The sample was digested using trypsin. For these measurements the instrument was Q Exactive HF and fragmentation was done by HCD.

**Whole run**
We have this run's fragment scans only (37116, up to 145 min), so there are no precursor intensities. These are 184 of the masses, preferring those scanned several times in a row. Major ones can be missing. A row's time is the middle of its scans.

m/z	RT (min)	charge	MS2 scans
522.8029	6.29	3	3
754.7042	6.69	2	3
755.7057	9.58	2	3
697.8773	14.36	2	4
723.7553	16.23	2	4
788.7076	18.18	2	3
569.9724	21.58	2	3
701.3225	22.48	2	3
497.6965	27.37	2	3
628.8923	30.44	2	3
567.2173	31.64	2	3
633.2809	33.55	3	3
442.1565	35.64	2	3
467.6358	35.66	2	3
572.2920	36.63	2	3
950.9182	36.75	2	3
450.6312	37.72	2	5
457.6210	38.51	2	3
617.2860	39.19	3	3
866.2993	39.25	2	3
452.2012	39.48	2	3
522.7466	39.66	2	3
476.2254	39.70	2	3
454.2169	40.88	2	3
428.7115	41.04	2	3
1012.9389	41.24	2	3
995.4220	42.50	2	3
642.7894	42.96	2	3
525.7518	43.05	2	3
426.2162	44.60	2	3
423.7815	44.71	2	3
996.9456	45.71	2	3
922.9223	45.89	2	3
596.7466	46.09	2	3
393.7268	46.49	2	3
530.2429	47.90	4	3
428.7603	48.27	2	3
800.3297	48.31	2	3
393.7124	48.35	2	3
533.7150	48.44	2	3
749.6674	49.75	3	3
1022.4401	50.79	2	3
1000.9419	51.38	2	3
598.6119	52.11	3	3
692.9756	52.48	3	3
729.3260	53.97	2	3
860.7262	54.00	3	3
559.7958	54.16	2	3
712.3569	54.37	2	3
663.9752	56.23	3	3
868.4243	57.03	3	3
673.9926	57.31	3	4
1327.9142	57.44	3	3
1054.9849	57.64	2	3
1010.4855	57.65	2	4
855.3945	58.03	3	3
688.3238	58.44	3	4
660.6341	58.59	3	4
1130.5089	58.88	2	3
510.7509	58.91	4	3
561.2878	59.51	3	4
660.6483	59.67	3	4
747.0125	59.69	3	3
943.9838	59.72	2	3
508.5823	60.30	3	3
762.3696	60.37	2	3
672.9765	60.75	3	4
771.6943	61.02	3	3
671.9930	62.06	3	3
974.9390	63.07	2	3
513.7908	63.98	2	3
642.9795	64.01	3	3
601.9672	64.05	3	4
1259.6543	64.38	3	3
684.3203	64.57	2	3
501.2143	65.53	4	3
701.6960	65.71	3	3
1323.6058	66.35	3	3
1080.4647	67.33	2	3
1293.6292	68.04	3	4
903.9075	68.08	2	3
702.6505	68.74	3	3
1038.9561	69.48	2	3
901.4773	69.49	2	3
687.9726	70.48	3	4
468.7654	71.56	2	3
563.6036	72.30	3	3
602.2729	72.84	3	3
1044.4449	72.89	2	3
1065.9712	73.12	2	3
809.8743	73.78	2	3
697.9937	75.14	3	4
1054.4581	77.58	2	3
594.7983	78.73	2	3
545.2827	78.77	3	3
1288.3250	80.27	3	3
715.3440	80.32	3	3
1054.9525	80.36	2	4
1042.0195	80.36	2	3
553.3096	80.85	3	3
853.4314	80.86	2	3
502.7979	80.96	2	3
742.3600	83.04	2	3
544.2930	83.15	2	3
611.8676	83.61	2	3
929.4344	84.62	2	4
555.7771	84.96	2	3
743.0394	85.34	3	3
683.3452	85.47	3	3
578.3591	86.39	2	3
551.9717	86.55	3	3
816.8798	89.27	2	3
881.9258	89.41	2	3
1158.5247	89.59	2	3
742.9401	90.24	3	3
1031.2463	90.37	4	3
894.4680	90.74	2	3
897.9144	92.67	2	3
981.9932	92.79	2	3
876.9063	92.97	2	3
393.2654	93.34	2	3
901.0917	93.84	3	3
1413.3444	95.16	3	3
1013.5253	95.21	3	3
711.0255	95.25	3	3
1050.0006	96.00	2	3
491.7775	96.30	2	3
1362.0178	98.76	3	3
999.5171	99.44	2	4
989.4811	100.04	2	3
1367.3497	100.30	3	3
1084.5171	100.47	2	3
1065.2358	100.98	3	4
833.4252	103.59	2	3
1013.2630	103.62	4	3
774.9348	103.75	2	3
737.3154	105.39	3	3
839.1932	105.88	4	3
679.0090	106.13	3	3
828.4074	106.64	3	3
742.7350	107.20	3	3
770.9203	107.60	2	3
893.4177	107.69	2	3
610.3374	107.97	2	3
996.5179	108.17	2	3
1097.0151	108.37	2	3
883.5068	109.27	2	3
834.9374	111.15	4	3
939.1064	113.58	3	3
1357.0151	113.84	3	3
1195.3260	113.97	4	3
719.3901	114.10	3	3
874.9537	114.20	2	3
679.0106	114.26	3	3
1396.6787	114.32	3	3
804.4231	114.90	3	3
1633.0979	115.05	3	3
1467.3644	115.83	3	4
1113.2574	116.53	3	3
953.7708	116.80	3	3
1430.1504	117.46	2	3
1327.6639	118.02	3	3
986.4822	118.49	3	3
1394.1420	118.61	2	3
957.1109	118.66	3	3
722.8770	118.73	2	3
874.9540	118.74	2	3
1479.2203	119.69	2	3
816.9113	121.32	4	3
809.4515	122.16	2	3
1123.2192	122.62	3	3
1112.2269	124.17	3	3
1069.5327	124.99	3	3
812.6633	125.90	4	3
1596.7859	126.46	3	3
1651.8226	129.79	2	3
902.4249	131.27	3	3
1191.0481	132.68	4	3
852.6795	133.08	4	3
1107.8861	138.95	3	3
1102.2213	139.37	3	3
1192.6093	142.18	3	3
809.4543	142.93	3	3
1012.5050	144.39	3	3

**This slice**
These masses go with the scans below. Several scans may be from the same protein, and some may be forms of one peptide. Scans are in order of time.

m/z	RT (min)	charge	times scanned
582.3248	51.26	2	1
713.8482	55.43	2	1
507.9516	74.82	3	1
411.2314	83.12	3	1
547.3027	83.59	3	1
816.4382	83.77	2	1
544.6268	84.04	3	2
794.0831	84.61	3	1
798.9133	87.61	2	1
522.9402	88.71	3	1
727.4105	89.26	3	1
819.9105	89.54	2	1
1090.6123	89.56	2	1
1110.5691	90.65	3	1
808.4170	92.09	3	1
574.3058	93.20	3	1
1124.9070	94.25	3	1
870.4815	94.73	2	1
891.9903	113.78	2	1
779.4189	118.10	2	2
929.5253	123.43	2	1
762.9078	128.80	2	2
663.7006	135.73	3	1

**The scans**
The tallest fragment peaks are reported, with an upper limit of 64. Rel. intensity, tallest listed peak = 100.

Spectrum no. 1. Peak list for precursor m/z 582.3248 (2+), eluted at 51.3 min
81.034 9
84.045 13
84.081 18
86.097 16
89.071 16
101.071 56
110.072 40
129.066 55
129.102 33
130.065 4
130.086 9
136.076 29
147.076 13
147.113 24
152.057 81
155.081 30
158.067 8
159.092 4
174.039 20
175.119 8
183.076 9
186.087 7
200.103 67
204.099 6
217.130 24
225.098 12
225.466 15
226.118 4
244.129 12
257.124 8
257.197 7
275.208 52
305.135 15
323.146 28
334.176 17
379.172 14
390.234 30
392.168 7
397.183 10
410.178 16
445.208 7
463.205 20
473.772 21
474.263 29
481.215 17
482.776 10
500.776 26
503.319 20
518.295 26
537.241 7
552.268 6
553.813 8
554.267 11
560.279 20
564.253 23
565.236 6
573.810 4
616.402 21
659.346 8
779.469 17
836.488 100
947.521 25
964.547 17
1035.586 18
Ranked matches: {"GAAQGYLIDKK": "firm"}
Annotated peaks: 147.11 y1+; 275.21 y2+; 390.23 y3+; 503.32 y4+; 616.40 y5+; 779.47 y6+; 836.49 y7+; 964.55 y8+; 482.78 y8++; 1035.59 y9+; 518.30 y9++; 553.81 y10++; 129.07 b2+; 200.10 b3+; 129.10 y1-H2O+; 130.09 y1-NH3+; 257.20 y2-H2O+; 947.52 y8-NH3+; 473.77 y8-H2O++; 474.26 y8-NH3++; 101.07 a2+; 573.81 precursor-NH3++; 186.09 int QG; 244.13 int DK; 257.12 int AQG; 334.18 int GYL; 84.05 Imm-Q-NH3; 84.08 Imm-K-NH3; 86.10 Imm-L/I; 136.08 Imm-Y

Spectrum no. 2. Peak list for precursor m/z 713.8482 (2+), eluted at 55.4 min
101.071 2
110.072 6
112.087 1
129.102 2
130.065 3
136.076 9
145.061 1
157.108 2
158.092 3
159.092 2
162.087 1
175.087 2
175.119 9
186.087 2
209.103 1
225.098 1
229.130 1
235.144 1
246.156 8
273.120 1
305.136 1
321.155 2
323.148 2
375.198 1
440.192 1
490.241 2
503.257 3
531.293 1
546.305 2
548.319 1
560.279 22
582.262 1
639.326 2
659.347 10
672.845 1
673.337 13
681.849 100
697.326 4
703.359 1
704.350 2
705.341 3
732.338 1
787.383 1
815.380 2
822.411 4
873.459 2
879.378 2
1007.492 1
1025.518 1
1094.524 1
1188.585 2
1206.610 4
Ranked matches: {"RGFEGGQM[+15.9949]PLYR": "good"}
Annotated peaks: 175.12 y1+; 548.32 y4+; 490.24 b4+; 732.34 b7+; 879.38 b8+; 440.19 b8++; 157.11 y1-H2O+; 158.09 y1-NH3+; 321.16 y2-NH3+; 531.29 y4-NH3+; 873.46 y8-CH4SO+; 815.38 b8-CH4SO+; 1025.52 b10-CH4SO+; 1188.59 b11-CH4SO+; 704.35 a7+; 681.85 precursor-CH4SO++; 705.34 precursor-NH3++; 101.07 Imm-Q; 112.09 Imm-R-NH3; 136.08 Imm-Y

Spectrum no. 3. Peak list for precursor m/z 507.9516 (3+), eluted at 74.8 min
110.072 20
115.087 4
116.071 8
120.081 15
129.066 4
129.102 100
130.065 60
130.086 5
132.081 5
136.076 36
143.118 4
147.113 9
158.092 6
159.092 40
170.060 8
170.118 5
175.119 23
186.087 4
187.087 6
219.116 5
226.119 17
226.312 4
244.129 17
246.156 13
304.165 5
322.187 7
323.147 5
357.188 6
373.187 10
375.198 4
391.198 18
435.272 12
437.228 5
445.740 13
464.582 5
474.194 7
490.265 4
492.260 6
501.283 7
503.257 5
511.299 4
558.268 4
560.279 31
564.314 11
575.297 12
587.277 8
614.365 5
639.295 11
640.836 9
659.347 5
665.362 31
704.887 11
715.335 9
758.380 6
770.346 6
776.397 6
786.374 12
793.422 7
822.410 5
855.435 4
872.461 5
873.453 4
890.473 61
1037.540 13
Ranked matches: {"LKDKFPQTELFR": "firm"}
Annotated peaks: 175.12 y1+; 322.19 y2+; 435.27 y3+; 564.31 y4+; 665.36 y5+; 793.42 y6+; 890.47 y7+; 445.74 y7++; 1037.54 y8+; 640.84 y10++; 704.89 y11++; 158.09 y1-NH3+; 776.40 y6-NH3+; 872.46 y7-H2O+; 873.45 y7-NH3+; 437.23 y7-NH3++; 614.37 b5-H2O+; 373.19 int FPQ; 391.20 int DKF; 501.28 int KFPQ; 120.08 Imm-F

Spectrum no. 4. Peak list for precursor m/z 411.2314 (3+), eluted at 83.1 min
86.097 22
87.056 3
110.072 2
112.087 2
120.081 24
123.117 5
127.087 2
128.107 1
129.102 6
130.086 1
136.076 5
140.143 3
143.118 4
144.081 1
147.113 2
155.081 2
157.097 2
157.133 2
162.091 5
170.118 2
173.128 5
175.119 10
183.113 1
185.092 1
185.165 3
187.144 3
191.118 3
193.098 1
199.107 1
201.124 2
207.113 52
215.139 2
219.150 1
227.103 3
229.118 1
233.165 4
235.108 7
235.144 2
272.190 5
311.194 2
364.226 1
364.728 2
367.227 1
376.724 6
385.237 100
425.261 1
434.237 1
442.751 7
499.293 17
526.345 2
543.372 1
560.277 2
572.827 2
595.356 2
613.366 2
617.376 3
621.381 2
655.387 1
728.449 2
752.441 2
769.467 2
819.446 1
Ranked matches: {"SFIDPEVLRR": "firm"}
Annotated peaks: 175.12 y1+; 543.37 y4+; 272.19 y4++; 769.47 y6+; 385.24 y6++; 442.75 y7++; 499.29 y8++; 572.83 y9++; 235.11 b2+; 560.28 b5+; 526.35 y4-NH3+; 655.39 y5-NH3+; 752.44 y6-NH3+; 376.72 y6-NH3++; 434.24 y7-NH3++; 207.11 a2+; 199.11 int PE-CO; 201.12 int ID-CO; 227.10 int PE; 229.12 int ID; 595.36 int PEVLR; 86.10 Imm-L/I; 112.09 Imm-R-NH3; 120.08 Imm-F

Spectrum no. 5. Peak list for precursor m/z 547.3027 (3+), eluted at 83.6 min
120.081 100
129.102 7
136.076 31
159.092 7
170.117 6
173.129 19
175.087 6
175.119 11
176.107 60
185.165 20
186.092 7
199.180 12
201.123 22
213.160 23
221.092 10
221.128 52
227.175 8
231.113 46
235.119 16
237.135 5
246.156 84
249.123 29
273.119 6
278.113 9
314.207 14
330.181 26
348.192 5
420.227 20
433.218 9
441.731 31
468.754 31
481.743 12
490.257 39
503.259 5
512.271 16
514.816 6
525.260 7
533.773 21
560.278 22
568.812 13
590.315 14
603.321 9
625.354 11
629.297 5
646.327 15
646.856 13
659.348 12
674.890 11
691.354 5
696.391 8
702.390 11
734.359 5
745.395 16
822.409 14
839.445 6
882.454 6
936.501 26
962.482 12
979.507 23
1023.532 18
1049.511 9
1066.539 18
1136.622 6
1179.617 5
Ranked matches: {"FTVLISPHVNK[+43.0058]DAR": "fair"}
Annotated peaks: 175.12 y1+; 246.16 y2+; 646.33 y5+; 745.40 y6+; 882.45 y7+; 441.73 y7++; 979.51 y8+; 490.26 y8++; 1066.54 y9+; 533.77 y9++; 1179.62 y10+; 590.32 y10++; 646.86 y11++; 696.39 y12++; 249.12 b2+; 348.19 b3+; 629.30 y5-NH3+; 433.22 y7-NH3++; 962.48 y8-NH3+; 481.74 y8-NH3++; 1049.51 y9-NH3+; 525.26 y9-NH3++; 231.11 b2-H2O+; 330.18 b3-H2O+; 221.13 a2+; 173.13 int TV-CO; 185.17 int VL-CO; 199.18 int LI-CO; 201.12 int TV; 213.16 int VL; 227.18 int LI; 235.12 int PH; 237.14 int HV; 314.21 int TVL; 734.36 int PHVNK[+43.0058]D; 120.08 Imm-F

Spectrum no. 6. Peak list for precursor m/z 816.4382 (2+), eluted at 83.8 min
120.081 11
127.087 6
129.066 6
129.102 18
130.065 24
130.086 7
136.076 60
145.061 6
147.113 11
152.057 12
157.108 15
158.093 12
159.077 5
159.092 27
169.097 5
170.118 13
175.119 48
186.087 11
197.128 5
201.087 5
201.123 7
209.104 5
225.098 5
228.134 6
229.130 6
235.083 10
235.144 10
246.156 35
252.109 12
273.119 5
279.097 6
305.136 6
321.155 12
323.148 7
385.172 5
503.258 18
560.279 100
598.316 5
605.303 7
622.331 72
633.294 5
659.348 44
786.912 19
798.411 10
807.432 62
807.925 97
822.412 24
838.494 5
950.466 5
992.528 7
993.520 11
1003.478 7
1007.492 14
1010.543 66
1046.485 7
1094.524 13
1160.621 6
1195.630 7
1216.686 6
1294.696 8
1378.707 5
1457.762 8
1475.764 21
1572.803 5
Ranked matches: {"RPLSWVVGDQGVYR": "firm"}
Annotated peaks: 175.12 y1+; 622.33 y5+; 1378.71 y12+; 1475.76 y13+; 838.49 b7+; 1010.54 b9+; 1195.63 b11+; 598.32 b11++; 1294.70 b12+; 1457.76 b13+; 157.11 y1-H2O+; 158.09 y1-NH3+; 321.16 y2-NH3+; 605.30 y5-NH3+; 993.52 b9-NH3+; 807.43 precursor-H2O++; 807.93 precursor-NH3++; 186.09 int QG; 201.12 int LS; 136.08 Imm-Y; 159.09 Imm-W

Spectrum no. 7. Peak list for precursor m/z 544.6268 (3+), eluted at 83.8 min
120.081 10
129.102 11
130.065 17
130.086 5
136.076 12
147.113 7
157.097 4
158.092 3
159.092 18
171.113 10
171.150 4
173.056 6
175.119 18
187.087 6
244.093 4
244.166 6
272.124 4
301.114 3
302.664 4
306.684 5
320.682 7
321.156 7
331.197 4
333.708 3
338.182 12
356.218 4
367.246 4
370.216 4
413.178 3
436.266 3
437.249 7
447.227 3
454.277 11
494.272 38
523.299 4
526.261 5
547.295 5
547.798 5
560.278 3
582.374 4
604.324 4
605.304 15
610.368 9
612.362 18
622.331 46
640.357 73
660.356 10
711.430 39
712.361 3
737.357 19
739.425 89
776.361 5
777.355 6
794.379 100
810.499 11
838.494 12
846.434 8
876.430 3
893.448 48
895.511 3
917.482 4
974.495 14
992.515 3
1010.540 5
Same neutral mass as scan 6, in a different charge state and at about the same time. The peaks in common include that scan's b7+, b9+, y1+ and y5+.
Ranked matches: {"RPLSWVVGDQGVYR": "firm"}
Annotated peaks: 175.12 y1+; 338.18 y2+; 437.25 y3+; 494.27 y4+; 622.33 y5+; 737.36 y6+; 794.38 y7+; 893.45 y8+; 447.23 y8++; 992.52 y9+; 367.25 b3+; 454.28 b4+; 640.36 b5+; 320.68 b5++; 739.43 b6+; 370.22 b6++; 838.49 b7+; 895.51 b8+; 1010.54 b9+; 158.09 y1-NH3+; 321.16 y2-NH3+; 605.30 y5-NH3+; 776.36 y7-H2O+; 777.36 y7-NH3+; 436.27 b4-H2O+; 612.36 a5+; 711.43 a6+; 810.50 a7+; 129.10 int VG-CO; 157.10 int VG; 173.06 int GD; 244.09 int DQ; 272.12 int VGD; 301.11 int GDQ; 136.08 Imm-Y; 159.09 Imm-W

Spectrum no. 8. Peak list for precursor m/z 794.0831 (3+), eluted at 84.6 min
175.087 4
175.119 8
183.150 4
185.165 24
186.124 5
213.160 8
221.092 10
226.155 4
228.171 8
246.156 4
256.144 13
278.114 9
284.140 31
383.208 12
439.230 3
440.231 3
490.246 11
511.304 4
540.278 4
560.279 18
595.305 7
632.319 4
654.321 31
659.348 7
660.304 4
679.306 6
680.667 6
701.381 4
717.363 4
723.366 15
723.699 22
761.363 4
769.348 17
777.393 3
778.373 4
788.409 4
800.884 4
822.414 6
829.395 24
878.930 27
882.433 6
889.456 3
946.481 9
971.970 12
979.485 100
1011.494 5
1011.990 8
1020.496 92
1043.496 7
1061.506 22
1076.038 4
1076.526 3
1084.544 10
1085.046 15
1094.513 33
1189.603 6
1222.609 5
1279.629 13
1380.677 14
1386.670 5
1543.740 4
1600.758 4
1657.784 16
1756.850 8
Ranked matches: {"LVKPWVGGYTGKDPMDNIYVK": "firm"}
Annotated peaks: 882.43 y7+; 979.49 y8+; 490.25 y8++; 1094.51 y9+; 1222.61 y10+; 1279.63 y11+; 1380.68 y12+; 1543.74 y13+; 1600.76 y14+; 800.88 y14++; 1657.78 y15+; 829.40 y15++; 1756.85 y16+; 878.93 y16++; 971.97 y17++; 1020.50 y18++; 680.67 y18+++; 1084.54 y19++; 723.37 y19+++; 213.16 b2+; 701.38 b13++; 228.17 y2-H2O+; 1011.49 y18-H2O++; 1011.99 y18-NH3++; 185.17 a2+; 788.41 precursor-NH3+++; 186.12 int GK; 221.09 int GY; 226.16 int KP; 256.14 int PW-CO; 278.11 int GGY; 284.14 int PW; 383.21 int PWV; 440.23 int PWVG; 511.30 int VKPW; 723.70 y19+++ iso1; 1085.05 y19++ iso1

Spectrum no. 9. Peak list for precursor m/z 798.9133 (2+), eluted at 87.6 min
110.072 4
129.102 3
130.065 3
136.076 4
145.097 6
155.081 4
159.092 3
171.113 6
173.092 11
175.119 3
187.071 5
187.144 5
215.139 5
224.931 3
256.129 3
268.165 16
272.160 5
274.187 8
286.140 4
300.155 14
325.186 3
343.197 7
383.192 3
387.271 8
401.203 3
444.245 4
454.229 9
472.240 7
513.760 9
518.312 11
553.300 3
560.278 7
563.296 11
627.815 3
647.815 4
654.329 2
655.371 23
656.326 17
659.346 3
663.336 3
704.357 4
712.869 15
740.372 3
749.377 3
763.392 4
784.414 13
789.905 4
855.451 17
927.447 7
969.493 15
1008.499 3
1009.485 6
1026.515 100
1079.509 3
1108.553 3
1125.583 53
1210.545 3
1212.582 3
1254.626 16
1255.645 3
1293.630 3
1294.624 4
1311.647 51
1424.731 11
Ranked matches: {"ATLGEVGNAEHMLRV": "firm"}
Annotated peaks: 274.19 y2+; 387.27 y3+; 518.31 y4+; 655.37 y5+; 784.41 y6+; 855.45 y7+; 969.49 y8+; 1026.52 y9+; 513.76 y9++; 1125.58 y10+; 563.30 y10++; 1254.63 y11+; 627.82 y11++; 1311.65 y12+; 656.33 y12++; 1424.73 y13+; 712.87 y13++; 763.39 y14++; 173.09 b2+; 343.20 b4+; 472.24 b5+; 1079.51 b11+; 1210.55 b12+; 740.37 b14++; 1008.50 y9-H2O+; 1009.49 y9-NH3+; 1108.55 y10-NH3+; 1293.63 y12-H2O+; 1294.62 y12-NH3+; 647.82 y12-NH3++; 704.36 y13-NH3++; 155.08 b2-H2O+; 268.17 b3-H2O+; 325.19 b4-H2O+; 454.23 b5-H2O+; 553.30 b6-H2O+; 145.10 a2+; 444.25 a5+; 789.91 precursor-H2O++; 171.11 int LG; 187.07 int GE; 187.14 int TL-CO; 215.14 int TL; 272.16 int TLG; 286.14 int GEV; 300.16 int LGE; 401.20 int TLGE; 110.07 Imm-H

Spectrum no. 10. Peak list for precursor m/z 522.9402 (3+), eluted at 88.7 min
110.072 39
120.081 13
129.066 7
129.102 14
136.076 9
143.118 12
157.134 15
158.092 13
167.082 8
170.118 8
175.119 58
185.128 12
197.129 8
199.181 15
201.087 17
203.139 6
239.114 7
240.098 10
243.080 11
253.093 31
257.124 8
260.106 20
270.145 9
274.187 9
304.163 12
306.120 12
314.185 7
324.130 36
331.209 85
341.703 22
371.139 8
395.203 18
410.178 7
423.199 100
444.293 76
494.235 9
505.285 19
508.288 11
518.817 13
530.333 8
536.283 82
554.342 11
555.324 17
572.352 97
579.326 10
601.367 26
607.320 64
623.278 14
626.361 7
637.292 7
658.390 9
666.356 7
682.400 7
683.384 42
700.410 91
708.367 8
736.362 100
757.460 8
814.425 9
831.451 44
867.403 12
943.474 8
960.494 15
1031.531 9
Ranked matches: {"HDAVIAEMQQLGVR": "firm"}
Annotated peaks: 175.12 y1+; 274.19 y2+; 331.21 y3+; 444.29 y4+; 572.35 y5+; 700.41 y6+; 831.45 y7+; 960.49 y8+; 1031.53 y9+; 253.09 b2+; 324.13 b3+; 423.20 b4+; 536.28 b5+; 607.32 b6+; 304.16 b6++; 736.36 b7+; 867.40 b8+; 158.09 y1-NH3+; 314.19 y3-NH3+; 555.32 y5-NH3+; 683.38 y6-NH3+; 814.43 y7-NH3+; 943.47 y8-NH3+; 306.12 b3-H2O+; 395.20 a4+; 508.29 a5+; 579.33 a6+; 708.37 a7+; 157.13 int IA-CO; 185.13 int IA; 201.09 int AE; 257.12 int QQ; 260.11 int MQ; 110.07 Imm-H

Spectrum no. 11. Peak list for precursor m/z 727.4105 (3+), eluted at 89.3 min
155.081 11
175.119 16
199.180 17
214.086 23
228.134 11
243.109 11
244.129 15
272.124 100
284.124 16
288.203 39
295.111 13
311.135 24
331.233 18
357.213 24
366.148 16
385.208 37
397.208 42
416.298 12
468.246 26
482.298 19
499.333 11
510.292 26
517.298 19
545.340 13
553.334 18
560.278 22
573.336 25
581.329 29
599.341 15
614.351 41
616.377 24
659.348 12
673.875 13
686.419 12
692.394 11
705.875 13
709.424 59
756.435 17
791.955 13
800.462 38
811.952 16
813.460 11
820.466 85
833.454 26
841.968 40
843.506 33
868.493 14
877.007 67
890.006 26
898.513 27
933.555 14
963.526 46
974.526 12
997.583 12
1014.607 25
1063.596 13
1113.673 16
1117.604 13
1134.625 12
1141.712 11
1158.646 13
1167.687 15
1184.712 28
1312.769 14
Ranked matches: {"GDVIVGANQQAIK[+43.0058]NIAELRK": "tentative"}
Annotated peaks: 416.30 y3+; 545.34 y4+; 616.38 y5+; 843.51 y7+; 1014.61 y8+; 820.47 y14++; 898.51 y16++; 272.12 b3+; 385.21 b4+; 997.58 y8-NH3+; 811.95 y14-NH3++; 244.13 a3+; 357.21 a4+; 228.13 int VGA; 243.11 int GAN

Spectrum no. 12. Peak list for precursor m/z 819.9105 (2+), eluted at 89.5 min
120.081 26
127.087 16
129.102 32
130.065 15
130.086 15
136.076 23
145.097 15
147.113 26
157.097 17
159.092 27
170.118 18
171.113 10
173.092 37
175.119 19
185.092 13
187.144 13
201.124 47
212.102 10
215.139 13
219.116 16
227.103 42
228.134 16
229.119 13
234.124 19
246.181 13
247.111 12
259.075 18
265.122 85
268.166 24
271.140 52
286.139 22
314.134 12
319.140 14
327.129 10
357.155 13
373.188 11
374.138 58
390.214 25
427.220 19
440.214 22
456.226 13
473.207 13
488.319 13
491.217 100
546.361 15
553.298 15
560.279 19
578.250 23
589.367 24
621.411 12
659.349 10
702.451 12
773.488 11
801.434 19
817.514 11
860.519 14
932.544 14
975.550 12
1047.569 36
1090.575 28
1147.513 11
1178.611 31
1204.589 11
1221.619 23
Ranked matches: {"VGNFMDDSAITAK[+43.0058]VK": "good"}
Annotated peaks: 147.11 y1+; 246.18 y2+; 488.32 y4+; 589.37 y5+; 702.45 y6+; 773.49 y7+; 860.52 y8+; 975.55 y9+; 1090.58 y10+; 1221.62 y11+; 157.10 b2+; 271.14 b3+; 130.09 y1-NH3+; 1204.59 y11-NH3+; 129.10 a2+; 319.14 int GNF; 120.08 Imm-F

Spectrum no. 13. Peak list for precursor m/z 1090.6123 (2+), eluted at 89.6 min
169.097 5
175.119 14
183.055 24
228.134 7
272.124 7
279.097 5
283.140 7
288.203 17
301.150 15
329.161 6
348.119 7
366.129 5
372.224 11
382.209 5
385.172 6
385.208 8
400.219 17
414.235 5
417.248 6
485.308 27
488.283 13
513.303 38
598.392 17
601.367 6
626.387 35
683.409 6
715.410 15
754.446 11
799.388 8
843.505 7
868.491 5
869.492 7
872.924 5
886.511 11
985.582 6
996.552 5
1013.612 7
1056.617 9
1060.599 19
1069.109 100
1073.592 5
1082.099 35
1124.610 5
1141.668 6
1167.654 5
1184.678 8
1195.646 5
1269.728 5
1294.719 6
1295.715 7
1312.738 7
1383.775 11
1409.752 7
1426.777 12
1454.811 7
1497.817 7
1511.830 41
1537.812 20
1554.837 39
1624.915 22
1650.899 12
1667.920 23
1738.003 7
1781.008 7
Ranked matches: {"KGDVIVGANQQAIK[+43.0058]NIAELR": "fair", "KGDVIVGAQNQAIK[+43.0058]NIAELR": "speculative"}
Annotated peaks under the best match: 175.12 y1+; 288.20 y2+; 417.25 y3+; 488.28 y4+; 601.37 y5+; 715.41 y6+; 886.51 y7+; 1511.83 y13+; 1667.92 y15+; 1781.01 y16+; 301.15 b3+; 400.22 b4+; 513.30 b5+; 1294.72 b13+; 869.49 y7-NH3+; 1650.90 y15-NH3+; 169.10 b2-NH3+; 283.14 b3-H2O+; 382.21 b4-H2O+; 372.22 a4+; 485.31 a5+; 1082.10 precursor-NH3++; 228.13 int VGA; 272.12 int GDV; 385.21 int GDVI; 1295.72 b13+ iso1

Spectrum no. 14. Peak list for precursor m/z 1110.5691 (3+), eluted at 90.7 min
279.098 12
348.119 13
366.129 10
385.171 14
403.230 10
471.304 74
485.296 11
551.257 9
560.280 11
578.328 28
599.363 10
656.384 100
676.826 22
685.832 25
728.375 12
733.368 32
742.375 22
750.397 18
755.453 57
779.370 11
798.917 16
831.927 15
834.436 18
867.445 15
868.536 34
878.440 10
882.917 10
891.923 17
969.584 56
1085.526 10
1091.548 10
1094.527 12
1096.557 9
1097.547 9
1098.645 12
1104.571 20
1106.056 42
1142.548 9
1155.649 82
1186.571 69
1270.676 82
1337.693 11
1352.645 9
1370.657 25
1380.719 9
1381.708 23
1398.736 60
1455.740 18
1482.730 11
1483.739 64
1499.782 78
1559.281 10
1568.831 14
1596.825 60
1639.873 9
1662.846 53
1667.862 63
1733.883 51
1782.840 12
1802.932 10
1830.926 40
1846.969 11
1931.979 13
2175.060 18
Ranked matches: {"VLENAEGDRTTPSIIAYTQDGETLVGQPAKR": "firm"}
Annotated peaks: 471.30 y4+; 599.36 y5+; 656.38 y6+; 755.45 y7+; 868.54 y8+; 969.58 y9+; 485.30 y9++; 1155.65 y11+; 578.33 y11++; 1270.68 y12+; 1398.74 y13+; 1499.78 y14+; 750.40 y14++; 1662.85 y15+; 831.93 y15++; 1733.88 y16+; 867.45 y16++; 1846.97 y17+; 1337.69 y25++; 1559.28 y29++; 1085.53 b10+; 1186.57 b11+; 1370.66 b13+; 685.83 b13++; 1483.74 b14+; 742.38 b14++; 1596.83 b15+; 798.92 b15++; 1667.86 b16+; 834.44 b16++; 1830.93 b17+; 1931.98 b18+; 2175.06 b20+; 1380.72 y13-H2O+; 1381.71 y13-NH3+; 1352.65 b13-H2O+; 676.83 b13-H2O++; 733.37 b14-H2O++; 1455.74 a14+; 1568.83 a15+; 1639.87 a16+; 1802.93 a17+; 1104.57 precursor-H2O+++

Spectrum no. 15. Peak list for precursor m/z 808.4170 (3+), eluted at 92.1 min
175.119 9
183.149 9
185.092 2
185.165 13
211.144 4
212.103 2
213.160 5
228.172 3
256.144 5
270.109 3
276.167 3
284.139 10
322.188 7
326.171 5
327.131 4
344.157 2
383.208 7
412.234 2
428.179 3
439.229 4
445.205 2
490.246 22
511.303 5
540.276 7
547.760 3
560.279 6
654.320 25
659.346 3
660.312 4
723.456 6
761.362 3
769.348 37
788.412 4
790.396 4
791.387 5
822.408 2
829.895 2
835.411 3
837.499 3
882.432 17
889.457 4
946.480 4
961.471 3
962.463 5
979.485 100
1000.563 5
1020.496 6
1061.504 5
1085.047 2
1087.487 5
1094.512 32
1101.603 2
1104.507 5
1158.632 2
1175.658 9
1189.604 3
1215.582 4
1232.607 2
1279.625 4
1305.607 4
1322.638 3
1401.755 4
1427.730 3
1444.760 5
Ranked matches: {"LVKPWVGGYTGK[+43.0058]DPMDNIYVK": "tentative"}
Annotated peaks: 882.43 y7+; 979.49 y8+; 490.25 y8++; 1094.51 y9+; 547.76 y9++; 1322.64 y11+; 213.16 b2+; 723.46 b6+; 837.50 b8+; 1000.56 b9+; 1101.60 b10+; 1158.63 b11+; 1444.76 b13+; 228.17 y2-H2O+; 961.47 y8-H2O+; 962.46 y8-NH3+; 1305.61 y11-NH3+; 211.14 b4-NH3++; 1427.73 b13-NH3+; 185.17 a2+; 256.14 int PW-CO; 284.14 int PW; 344.16 int GK[+43.0058]D; 383.21 int PWV; 412.23 int KPW; 445.21 int TGK[+43.0058]D; 511.30 int VKPW; 660.31 int PWVGGY

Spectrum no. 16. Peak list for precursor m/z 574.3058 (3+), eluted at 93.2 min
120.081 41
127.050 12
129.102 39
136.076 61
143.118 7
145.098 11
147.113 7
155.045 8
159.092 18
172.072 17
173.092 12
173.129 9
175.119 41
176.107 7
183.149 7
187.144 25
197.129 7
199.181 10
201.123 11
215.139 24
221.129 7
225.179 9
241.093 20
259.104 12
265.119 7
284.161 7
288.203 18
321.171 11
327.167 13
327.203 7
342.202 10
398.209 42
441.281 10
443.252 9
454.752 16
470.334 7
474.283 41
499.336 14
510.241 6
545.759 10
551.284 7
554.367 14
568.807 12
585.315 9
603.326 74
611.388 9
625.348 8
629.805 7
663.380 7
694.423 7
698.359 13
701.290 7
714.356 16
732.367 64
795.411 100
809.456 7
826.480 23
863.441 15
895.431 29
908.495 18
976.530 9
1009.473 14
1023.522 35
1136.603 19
Ranked matches: {"KVGVGLGTNYEEWLR": "firm"}
Annotated peaks: 175.12 y1+; 288.20 y2+; 474.28 y3+; 603.33 y4+; 732.37 y5+; 895.43 y6+; 1009.47 y7+; 441.28 b5+; 554.37 b6+; 611.39 b7+; 826.48 b9+; 585.32 y4-H2O+; 714.36 y5-H2O+; 694.42 b8-H2O+; 809.46 b9-NH3+; 551.28 b11-NH3++; 327.20 int GVGL; 136.08 Imm-Y; 159.09 Imm-W

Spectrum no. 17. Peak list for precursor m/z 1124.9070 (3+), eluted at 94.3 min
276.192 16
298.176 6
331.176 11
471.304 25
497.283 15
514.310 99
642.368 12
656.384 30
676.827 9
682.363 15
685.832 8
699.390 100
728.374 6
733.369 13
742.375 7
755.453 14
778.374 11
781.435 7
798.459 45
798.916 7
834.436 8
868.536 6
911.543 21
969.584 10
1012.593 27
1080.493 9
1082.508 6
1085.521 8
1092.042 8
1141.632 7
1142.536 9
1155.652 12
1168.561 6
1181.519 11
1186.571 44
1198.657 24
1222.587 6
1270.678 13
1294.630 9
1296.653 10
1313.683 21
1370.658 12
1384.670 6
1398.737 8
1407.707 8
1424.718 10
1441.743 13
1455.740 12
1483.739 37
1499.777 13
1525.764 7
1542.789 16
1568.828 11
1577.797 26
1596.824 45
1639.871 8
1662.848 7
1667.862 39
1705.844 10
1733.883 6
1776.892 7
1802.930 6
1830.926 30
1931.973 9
Compared with scan 14, this peptide measures about 43.01 Da heavier. Recurring here: that scan's b14+, b14++, b15+, b15++, b16+, b16++, b17+ and b18+. Moved by the same mass: scan 14's y4+ to 514.31, y5+ to 642.37, y6+ to 699.39, y7+ to 798.46, y8+ to 911.54.
Ranked matches: {"VLENAEGDRTTPSIIAYTQDGETLVGQPAK[+43.0058]R": "good"}
Annotated peaks: 514.31 y4+; 642.37 y5+; 699.39 y6+; 798.46 y7+; 911.54 y8+; 1012.59 y9+; 1141.63 y10+; 1198.66 y11+; 1313.68 y12+; 1441.74 y13+; 1542.79 y14+; 1705.84 y15+; 1776.89 y16+; 1085.52 b10+; 1186.57 b11+; 1370.66 b13+; 685.83 b13++; 1483.74 b14+; 742.38 b14++; 1596.82 b15+; 798.92 b15++; 1667.86 b16+; 834.44 b16++; 1830.93 b17+; 1931.97 b18+; 497.28 y4-NH3+; 682.36 y6-NH3+; 781.44 y7-NH3+; 1296.65 y12-NH3+; 1424.72 y13-NH3+; 1525.76 y14-NH3+; 1168.56 b11-H2O+; 676.83 b13-H2O++; 733.37 b14-H2O++; 1222.59 b23-H2O++; 1455.74 a14+; 1568.83 a15+; 1639.87 a16+; 1802.93 a17+; 298.18 int PSI

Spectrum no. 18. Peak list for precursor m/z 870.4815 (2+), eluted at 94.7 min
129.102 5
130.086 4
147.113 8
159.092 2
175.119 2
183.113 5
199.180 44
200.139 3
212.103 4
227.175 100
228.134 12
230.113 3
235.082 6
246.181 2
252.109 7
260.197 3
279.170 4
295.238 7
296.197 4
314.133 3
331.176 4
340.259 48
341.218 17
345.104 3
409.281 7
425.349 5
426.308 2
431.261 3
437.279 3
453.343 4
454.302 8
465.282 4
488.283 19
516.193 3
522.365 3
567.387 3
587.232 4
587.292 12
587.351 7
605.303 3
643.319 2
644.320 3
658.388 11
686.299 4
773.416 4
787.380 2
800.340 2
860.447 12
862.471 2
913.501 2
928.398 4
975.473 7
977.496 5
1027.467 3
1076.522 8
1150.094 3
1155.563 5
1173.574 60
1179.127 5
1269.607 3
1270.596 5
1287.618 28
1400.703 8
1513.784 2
Ranked matches: {"ILLINPTDSDAVGNAVK": "firm"}
Annotated peaks: 147.11 y1+; 246.18 y2+; 431.26 y4+; 488.28 y5+; 587.35 y6+; 658.39 y7+; 773.42 y8+; 860.45 y9+; 975.47 y10+; 1076.52 y11+; 1173.57 y12+; 587.29 y12++; 1287.62 y13+; 1400.70 y14+; 1513.78 y15+; 227.18 b2+; 340.26 b3+; 453.34 b4+; 567.39 b5+; 129.10 y1-H2O+; 130.09 y1-NH3+; 1155.56 y12-H2O+; 1269.61 y13-H2O+; 1270.60 y13-NH3+; 199.18 a2+; 425.35 a4+; 200.14 int IN-CO; 212.10 int NP; 228.13 int IN; 314.13 int PTD; 341.22 int LIN; 454.30 int LLIN; 516.19 int PTDSD; 587.23 int PTDSDA

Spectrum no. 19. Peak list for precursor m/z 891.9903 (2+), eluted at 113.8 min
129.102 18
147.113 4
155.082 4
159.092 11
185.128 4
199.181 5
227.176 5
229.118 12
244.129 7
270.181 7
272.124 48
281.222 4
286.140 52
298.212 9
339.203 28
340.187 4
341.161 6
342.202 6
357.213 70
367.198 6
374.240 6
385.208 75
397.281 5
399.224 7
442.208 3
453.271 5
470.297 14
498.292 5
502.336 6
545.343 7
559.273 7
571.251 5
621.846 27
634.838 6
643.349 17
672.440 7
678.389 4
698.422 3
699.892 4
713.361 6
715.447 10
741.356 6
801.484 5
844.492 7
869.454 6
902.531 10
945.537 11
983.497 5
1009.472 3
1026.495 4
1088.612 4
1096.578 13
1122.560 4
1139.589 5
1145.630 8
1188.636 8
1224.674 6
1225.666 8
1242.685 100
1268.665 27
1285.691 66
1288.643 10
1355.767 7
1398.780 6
Ranked matches: {"LDGVIPGWTEGLK[+43.0058]NIK": "tentative"}
Annotated peaks: 147.11 y1+; 374.24 y3+; 545.34 y4+; 715.45 y6+; 844.49 y7+; 945.54 y8+; 1188.64 y10+; 1285.69 y11+; 643.35 y11++; 1398.78 y12+; 699.89 y12++; 229.12 b2+; 286.14 b3+; 385.21 b4+; 498.29 b5+; 129.10 y1-H2O+; 357.21 y3-NH3+; 698.42 y6-NH3+; 1268.67 y11-NH3+; 634.84 y11-NH3++; 367.20 b4-H2O+; 470.30 a5+; 155.08 int PG; 270.18 int GVI; 272.12 int DGV; 341.16 int PGW; 442.21 int PGWT; 571.25 int PGWTE; 159.09 Imm-W

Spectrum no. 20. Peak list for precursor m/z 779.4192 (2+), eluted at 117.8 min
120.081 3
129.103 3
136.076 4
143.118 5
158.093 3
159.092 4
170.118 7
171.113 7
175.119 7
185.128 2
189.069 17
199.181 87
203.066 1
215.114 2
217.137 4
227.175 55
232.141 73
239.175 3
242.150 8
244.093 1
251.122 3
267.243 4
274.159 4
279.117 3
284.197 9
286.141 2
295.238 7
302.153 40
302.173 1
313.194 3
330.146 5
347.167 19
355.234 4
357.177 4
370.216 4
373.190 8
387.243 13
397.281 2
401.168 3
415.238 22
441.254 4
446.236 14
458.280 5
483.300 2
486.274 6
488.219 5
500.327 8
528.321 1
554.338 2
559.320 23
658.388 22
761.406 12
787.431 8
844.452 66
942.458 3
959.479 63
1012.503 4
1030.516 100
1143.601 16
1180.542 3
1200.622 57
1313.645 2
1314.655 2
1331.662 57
Ranked matches: {"LIMGLADGEVLVDGR": "firm"}
Annotated peaks: 175.12 y1+; 232.14 y2+; 347.17 y3+; 446.24 y4+; 559.32 y5+; 658.39 y6+; 787.43 y7+; 844.45 y8+; 959.48 y9+; 1030.52 y10+; 1143.60 y11+; 1200.62 y12+; 1331.66 y13+; 227.18 b2+; 415.24 b4+; 528.32 b5+; 158.09 y1-NH3+; 215.11 y2-NH3+; 942.46 y9-NH3+; 1012.50 y10-H2O+; 1313.65 y13-H2O+; 199.18 a2+; 387.24 a4+; 500.33 a5+; 143.12 int GL-CO; 171.11 int GL; 185.13 int LA; 189.07 int MG; 242.15 int GLA; 244.09 int ADG; 286.14 int GEV; 302.15 int IMG; 357.18 int GLAD; 373.19 int MGLA; 401.17 int DGEV; 1314.66 y13-H2O+ iso1

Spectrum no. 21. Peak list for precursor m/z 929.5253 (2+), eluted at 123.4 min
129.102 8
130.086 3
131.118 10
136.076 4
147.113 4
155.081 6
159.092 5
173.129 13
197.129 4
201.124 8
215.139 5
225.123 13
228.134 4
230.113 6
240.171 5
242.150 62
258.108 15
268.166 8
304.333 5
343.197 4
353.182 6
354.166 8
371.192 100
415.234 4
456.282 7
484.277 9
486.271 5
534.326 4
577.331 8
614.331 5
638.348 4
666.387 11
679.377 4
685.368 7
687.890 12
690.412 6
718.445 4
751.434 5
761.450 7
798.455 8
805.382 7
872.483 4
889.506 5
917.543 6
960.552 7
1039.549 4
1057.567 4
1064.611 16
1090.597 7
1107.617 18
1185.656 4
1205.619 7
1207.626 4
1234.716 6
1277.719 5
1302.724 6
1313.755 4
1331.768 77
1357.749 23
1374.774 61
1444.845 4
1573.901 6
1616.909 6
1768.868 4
Ranked matches: {"IQELPGIFAQALSTAK[+43.0058]K": "good"}
Annotated peaks: 147.11 y1+; 577.33 y5+; 690.41 y6+; 761.45 y7+; 889.51 y8+; 960.55 y9+; 1107.62 y10+; 1277.72 y12+; 1374.77 y13+; 687.89 y13++; 1616.91 y15+; 242.15 b2+; 371.19 b3+; 484.28 b4+; 638.35 b6+; 751.43 b7+; 129.10 y1-H2O+; 130.09 y1-NH3+; 872.48 y8-NH3+; 1090.60 y10-NH3+; 1357.75 y13-NH3+; 679.38 y13-NH3++; 225.12 b2-NH3+; 353.18 b3-H2O+; 354.17 b3-NH3+; 343.20 a3+; 456.28 a4+; 155.08 int PG; 173.13 int LS-CO; 201.12 int LS; 230.11 int QE-CO; 258.11 int QE; 268.17 int LPG; 415.23 int PGIF; 486.27 int PGIFA; 614.33 int PGIFAQ

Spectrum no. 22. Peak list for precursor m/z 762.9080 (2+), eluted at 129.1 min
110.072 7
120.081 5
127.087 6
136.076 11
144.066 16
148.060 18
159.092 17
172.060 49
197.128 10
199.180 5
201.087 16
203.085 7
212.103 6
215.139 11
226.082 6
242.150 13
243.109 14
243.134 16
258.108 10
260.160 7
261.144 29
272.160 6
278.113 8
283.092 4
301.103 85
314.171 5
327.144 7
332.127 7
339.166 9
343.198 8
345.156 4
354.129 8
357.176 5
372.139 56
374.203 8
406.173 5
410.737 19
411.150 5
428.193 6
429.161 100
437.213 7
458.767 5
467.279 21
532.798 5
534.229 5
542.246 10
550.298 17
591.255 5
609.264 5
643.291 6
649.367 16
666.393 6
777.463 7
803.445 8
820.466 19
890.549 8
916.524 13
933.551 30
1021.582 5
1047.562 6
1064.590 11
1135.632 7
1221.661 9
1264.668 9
Ranked matches: {"AVEHLVK[+43.0058]LMAELE": "good"}
Annotated peaks: 148.06 y1+; 261.14 y2+; 437.21 b4+; 550.30 b5+; 649.37 b6+; 820.47 b7+; 410.74 b7++; 933.55 b8+; 467.28 b8++; 1064.59 b9+; 532.80 b9++; 1135.63 b10+; 1264.67 b11+; 243.13 y2-H2O+; 803.45 b7-NH3+; 916.52 b8-NH3+; 458.77 b8-NH3++; 1047.56 b9-NH3+; 272.16 a3+; 314.17 int AEL; 332.13 int MAE; 110.07 Imm-H

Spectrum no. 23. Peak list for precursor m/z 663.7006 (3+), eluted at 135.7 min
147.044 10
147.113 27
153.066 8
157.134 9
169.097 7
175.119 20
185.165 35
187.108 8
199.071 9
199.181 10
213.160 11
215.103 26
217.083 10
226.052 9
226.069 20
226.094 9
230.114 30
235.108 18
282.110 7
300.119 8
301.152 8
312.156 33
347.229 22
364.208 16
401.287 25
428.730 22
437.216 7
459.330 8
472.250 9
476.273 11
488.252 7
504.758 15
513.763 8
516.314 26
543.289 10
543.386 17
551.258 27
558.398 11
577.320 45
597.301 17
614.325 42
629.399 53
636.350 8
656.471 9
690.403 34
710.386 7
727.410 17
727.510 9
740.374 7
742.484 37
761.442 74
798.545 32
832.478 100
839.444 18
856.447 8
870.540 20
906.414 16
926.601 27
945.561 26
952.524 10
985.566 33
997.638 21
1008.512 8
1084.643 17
Ranked matches: {"TQAK[+43.0058]AALESTLAAITESLK": "good"}
Annotated peaks: 147.11 y1+; 347.23 y3+; 476.27 y4+; 577.32 y5+; 690.40 y6+; 761.44 y7+; 832.48 y8+; 945.56 y9+; 230.11 b2+; 301.15 b3+; 472.25 b4+; 543.29 b5+; 614.33 b6+; 727.41 b7+; 364.21 b7++; 856.45 b8+; 428.73 b8++; 597.30 b6-NH3+; 710.39 b7-NH3+; 513.76 b10-H2O++; 199.07 int ES-H2O; 217.08 int ES

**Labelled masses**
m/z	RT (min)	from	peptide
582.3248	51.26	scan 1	GAAQGYLIDKK
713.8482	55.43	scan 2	RGFEGGQM[+15.9949]PLYR
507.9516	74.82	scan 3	LKDKFPQTELFR
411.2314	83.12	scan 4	SFIDPEVLRR
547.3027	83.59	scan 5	FTVLISPHVNK[+43.0058]DAR (uncertain)
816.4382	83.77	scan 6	RPLSWVVGDQGVYR
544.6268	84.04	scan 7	RPLSWVVGDQGVYR
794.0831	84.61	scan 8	LVKPWVGGYTGKDPMDNIYVK
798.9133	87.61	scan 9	ATLGEVGNAEHMLRV
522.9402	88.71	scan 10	HDAVIAEMQQLGVR
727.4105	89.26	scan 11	GDVIVGANQQAIK[+43.0058]NIAELRK (only a guess)
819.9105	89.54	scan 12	VGNFMDDSAITAK[+43.0058]VK
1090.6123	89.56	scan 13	KGDVIVGANQQAIK[+43.0058]NIAELR (uncertain)
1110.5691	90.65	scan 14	VLENAEGDRTTPSIIAYTQDGETLVGQPAKR
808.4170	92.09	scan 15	LVKPWVGGYTGK[+43.0058]DPMDNIYVK (only a guess)
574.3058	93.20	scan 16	KVGVGLGTNYEEWLR
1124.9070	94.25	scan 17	VLENAEGDRTTPSIIAYTQDGETLVGQPAK[+43.0058]R
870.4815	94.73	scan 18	ILLINPTDSDAVGNAVK
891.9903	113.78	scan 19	LDGVIPGWTEGLK[+43.0058]NIK (uncertain)
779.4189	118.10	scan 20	LIMGLADGEVLVDGR
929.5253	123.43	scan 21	IQELPGIFAQALSTAK[+43.0058]K
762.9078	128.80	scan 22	AVEHLVK[+43.0058]LMAELE
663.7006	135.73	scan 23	TQAK[+43.0058]AALESTLAAITESLK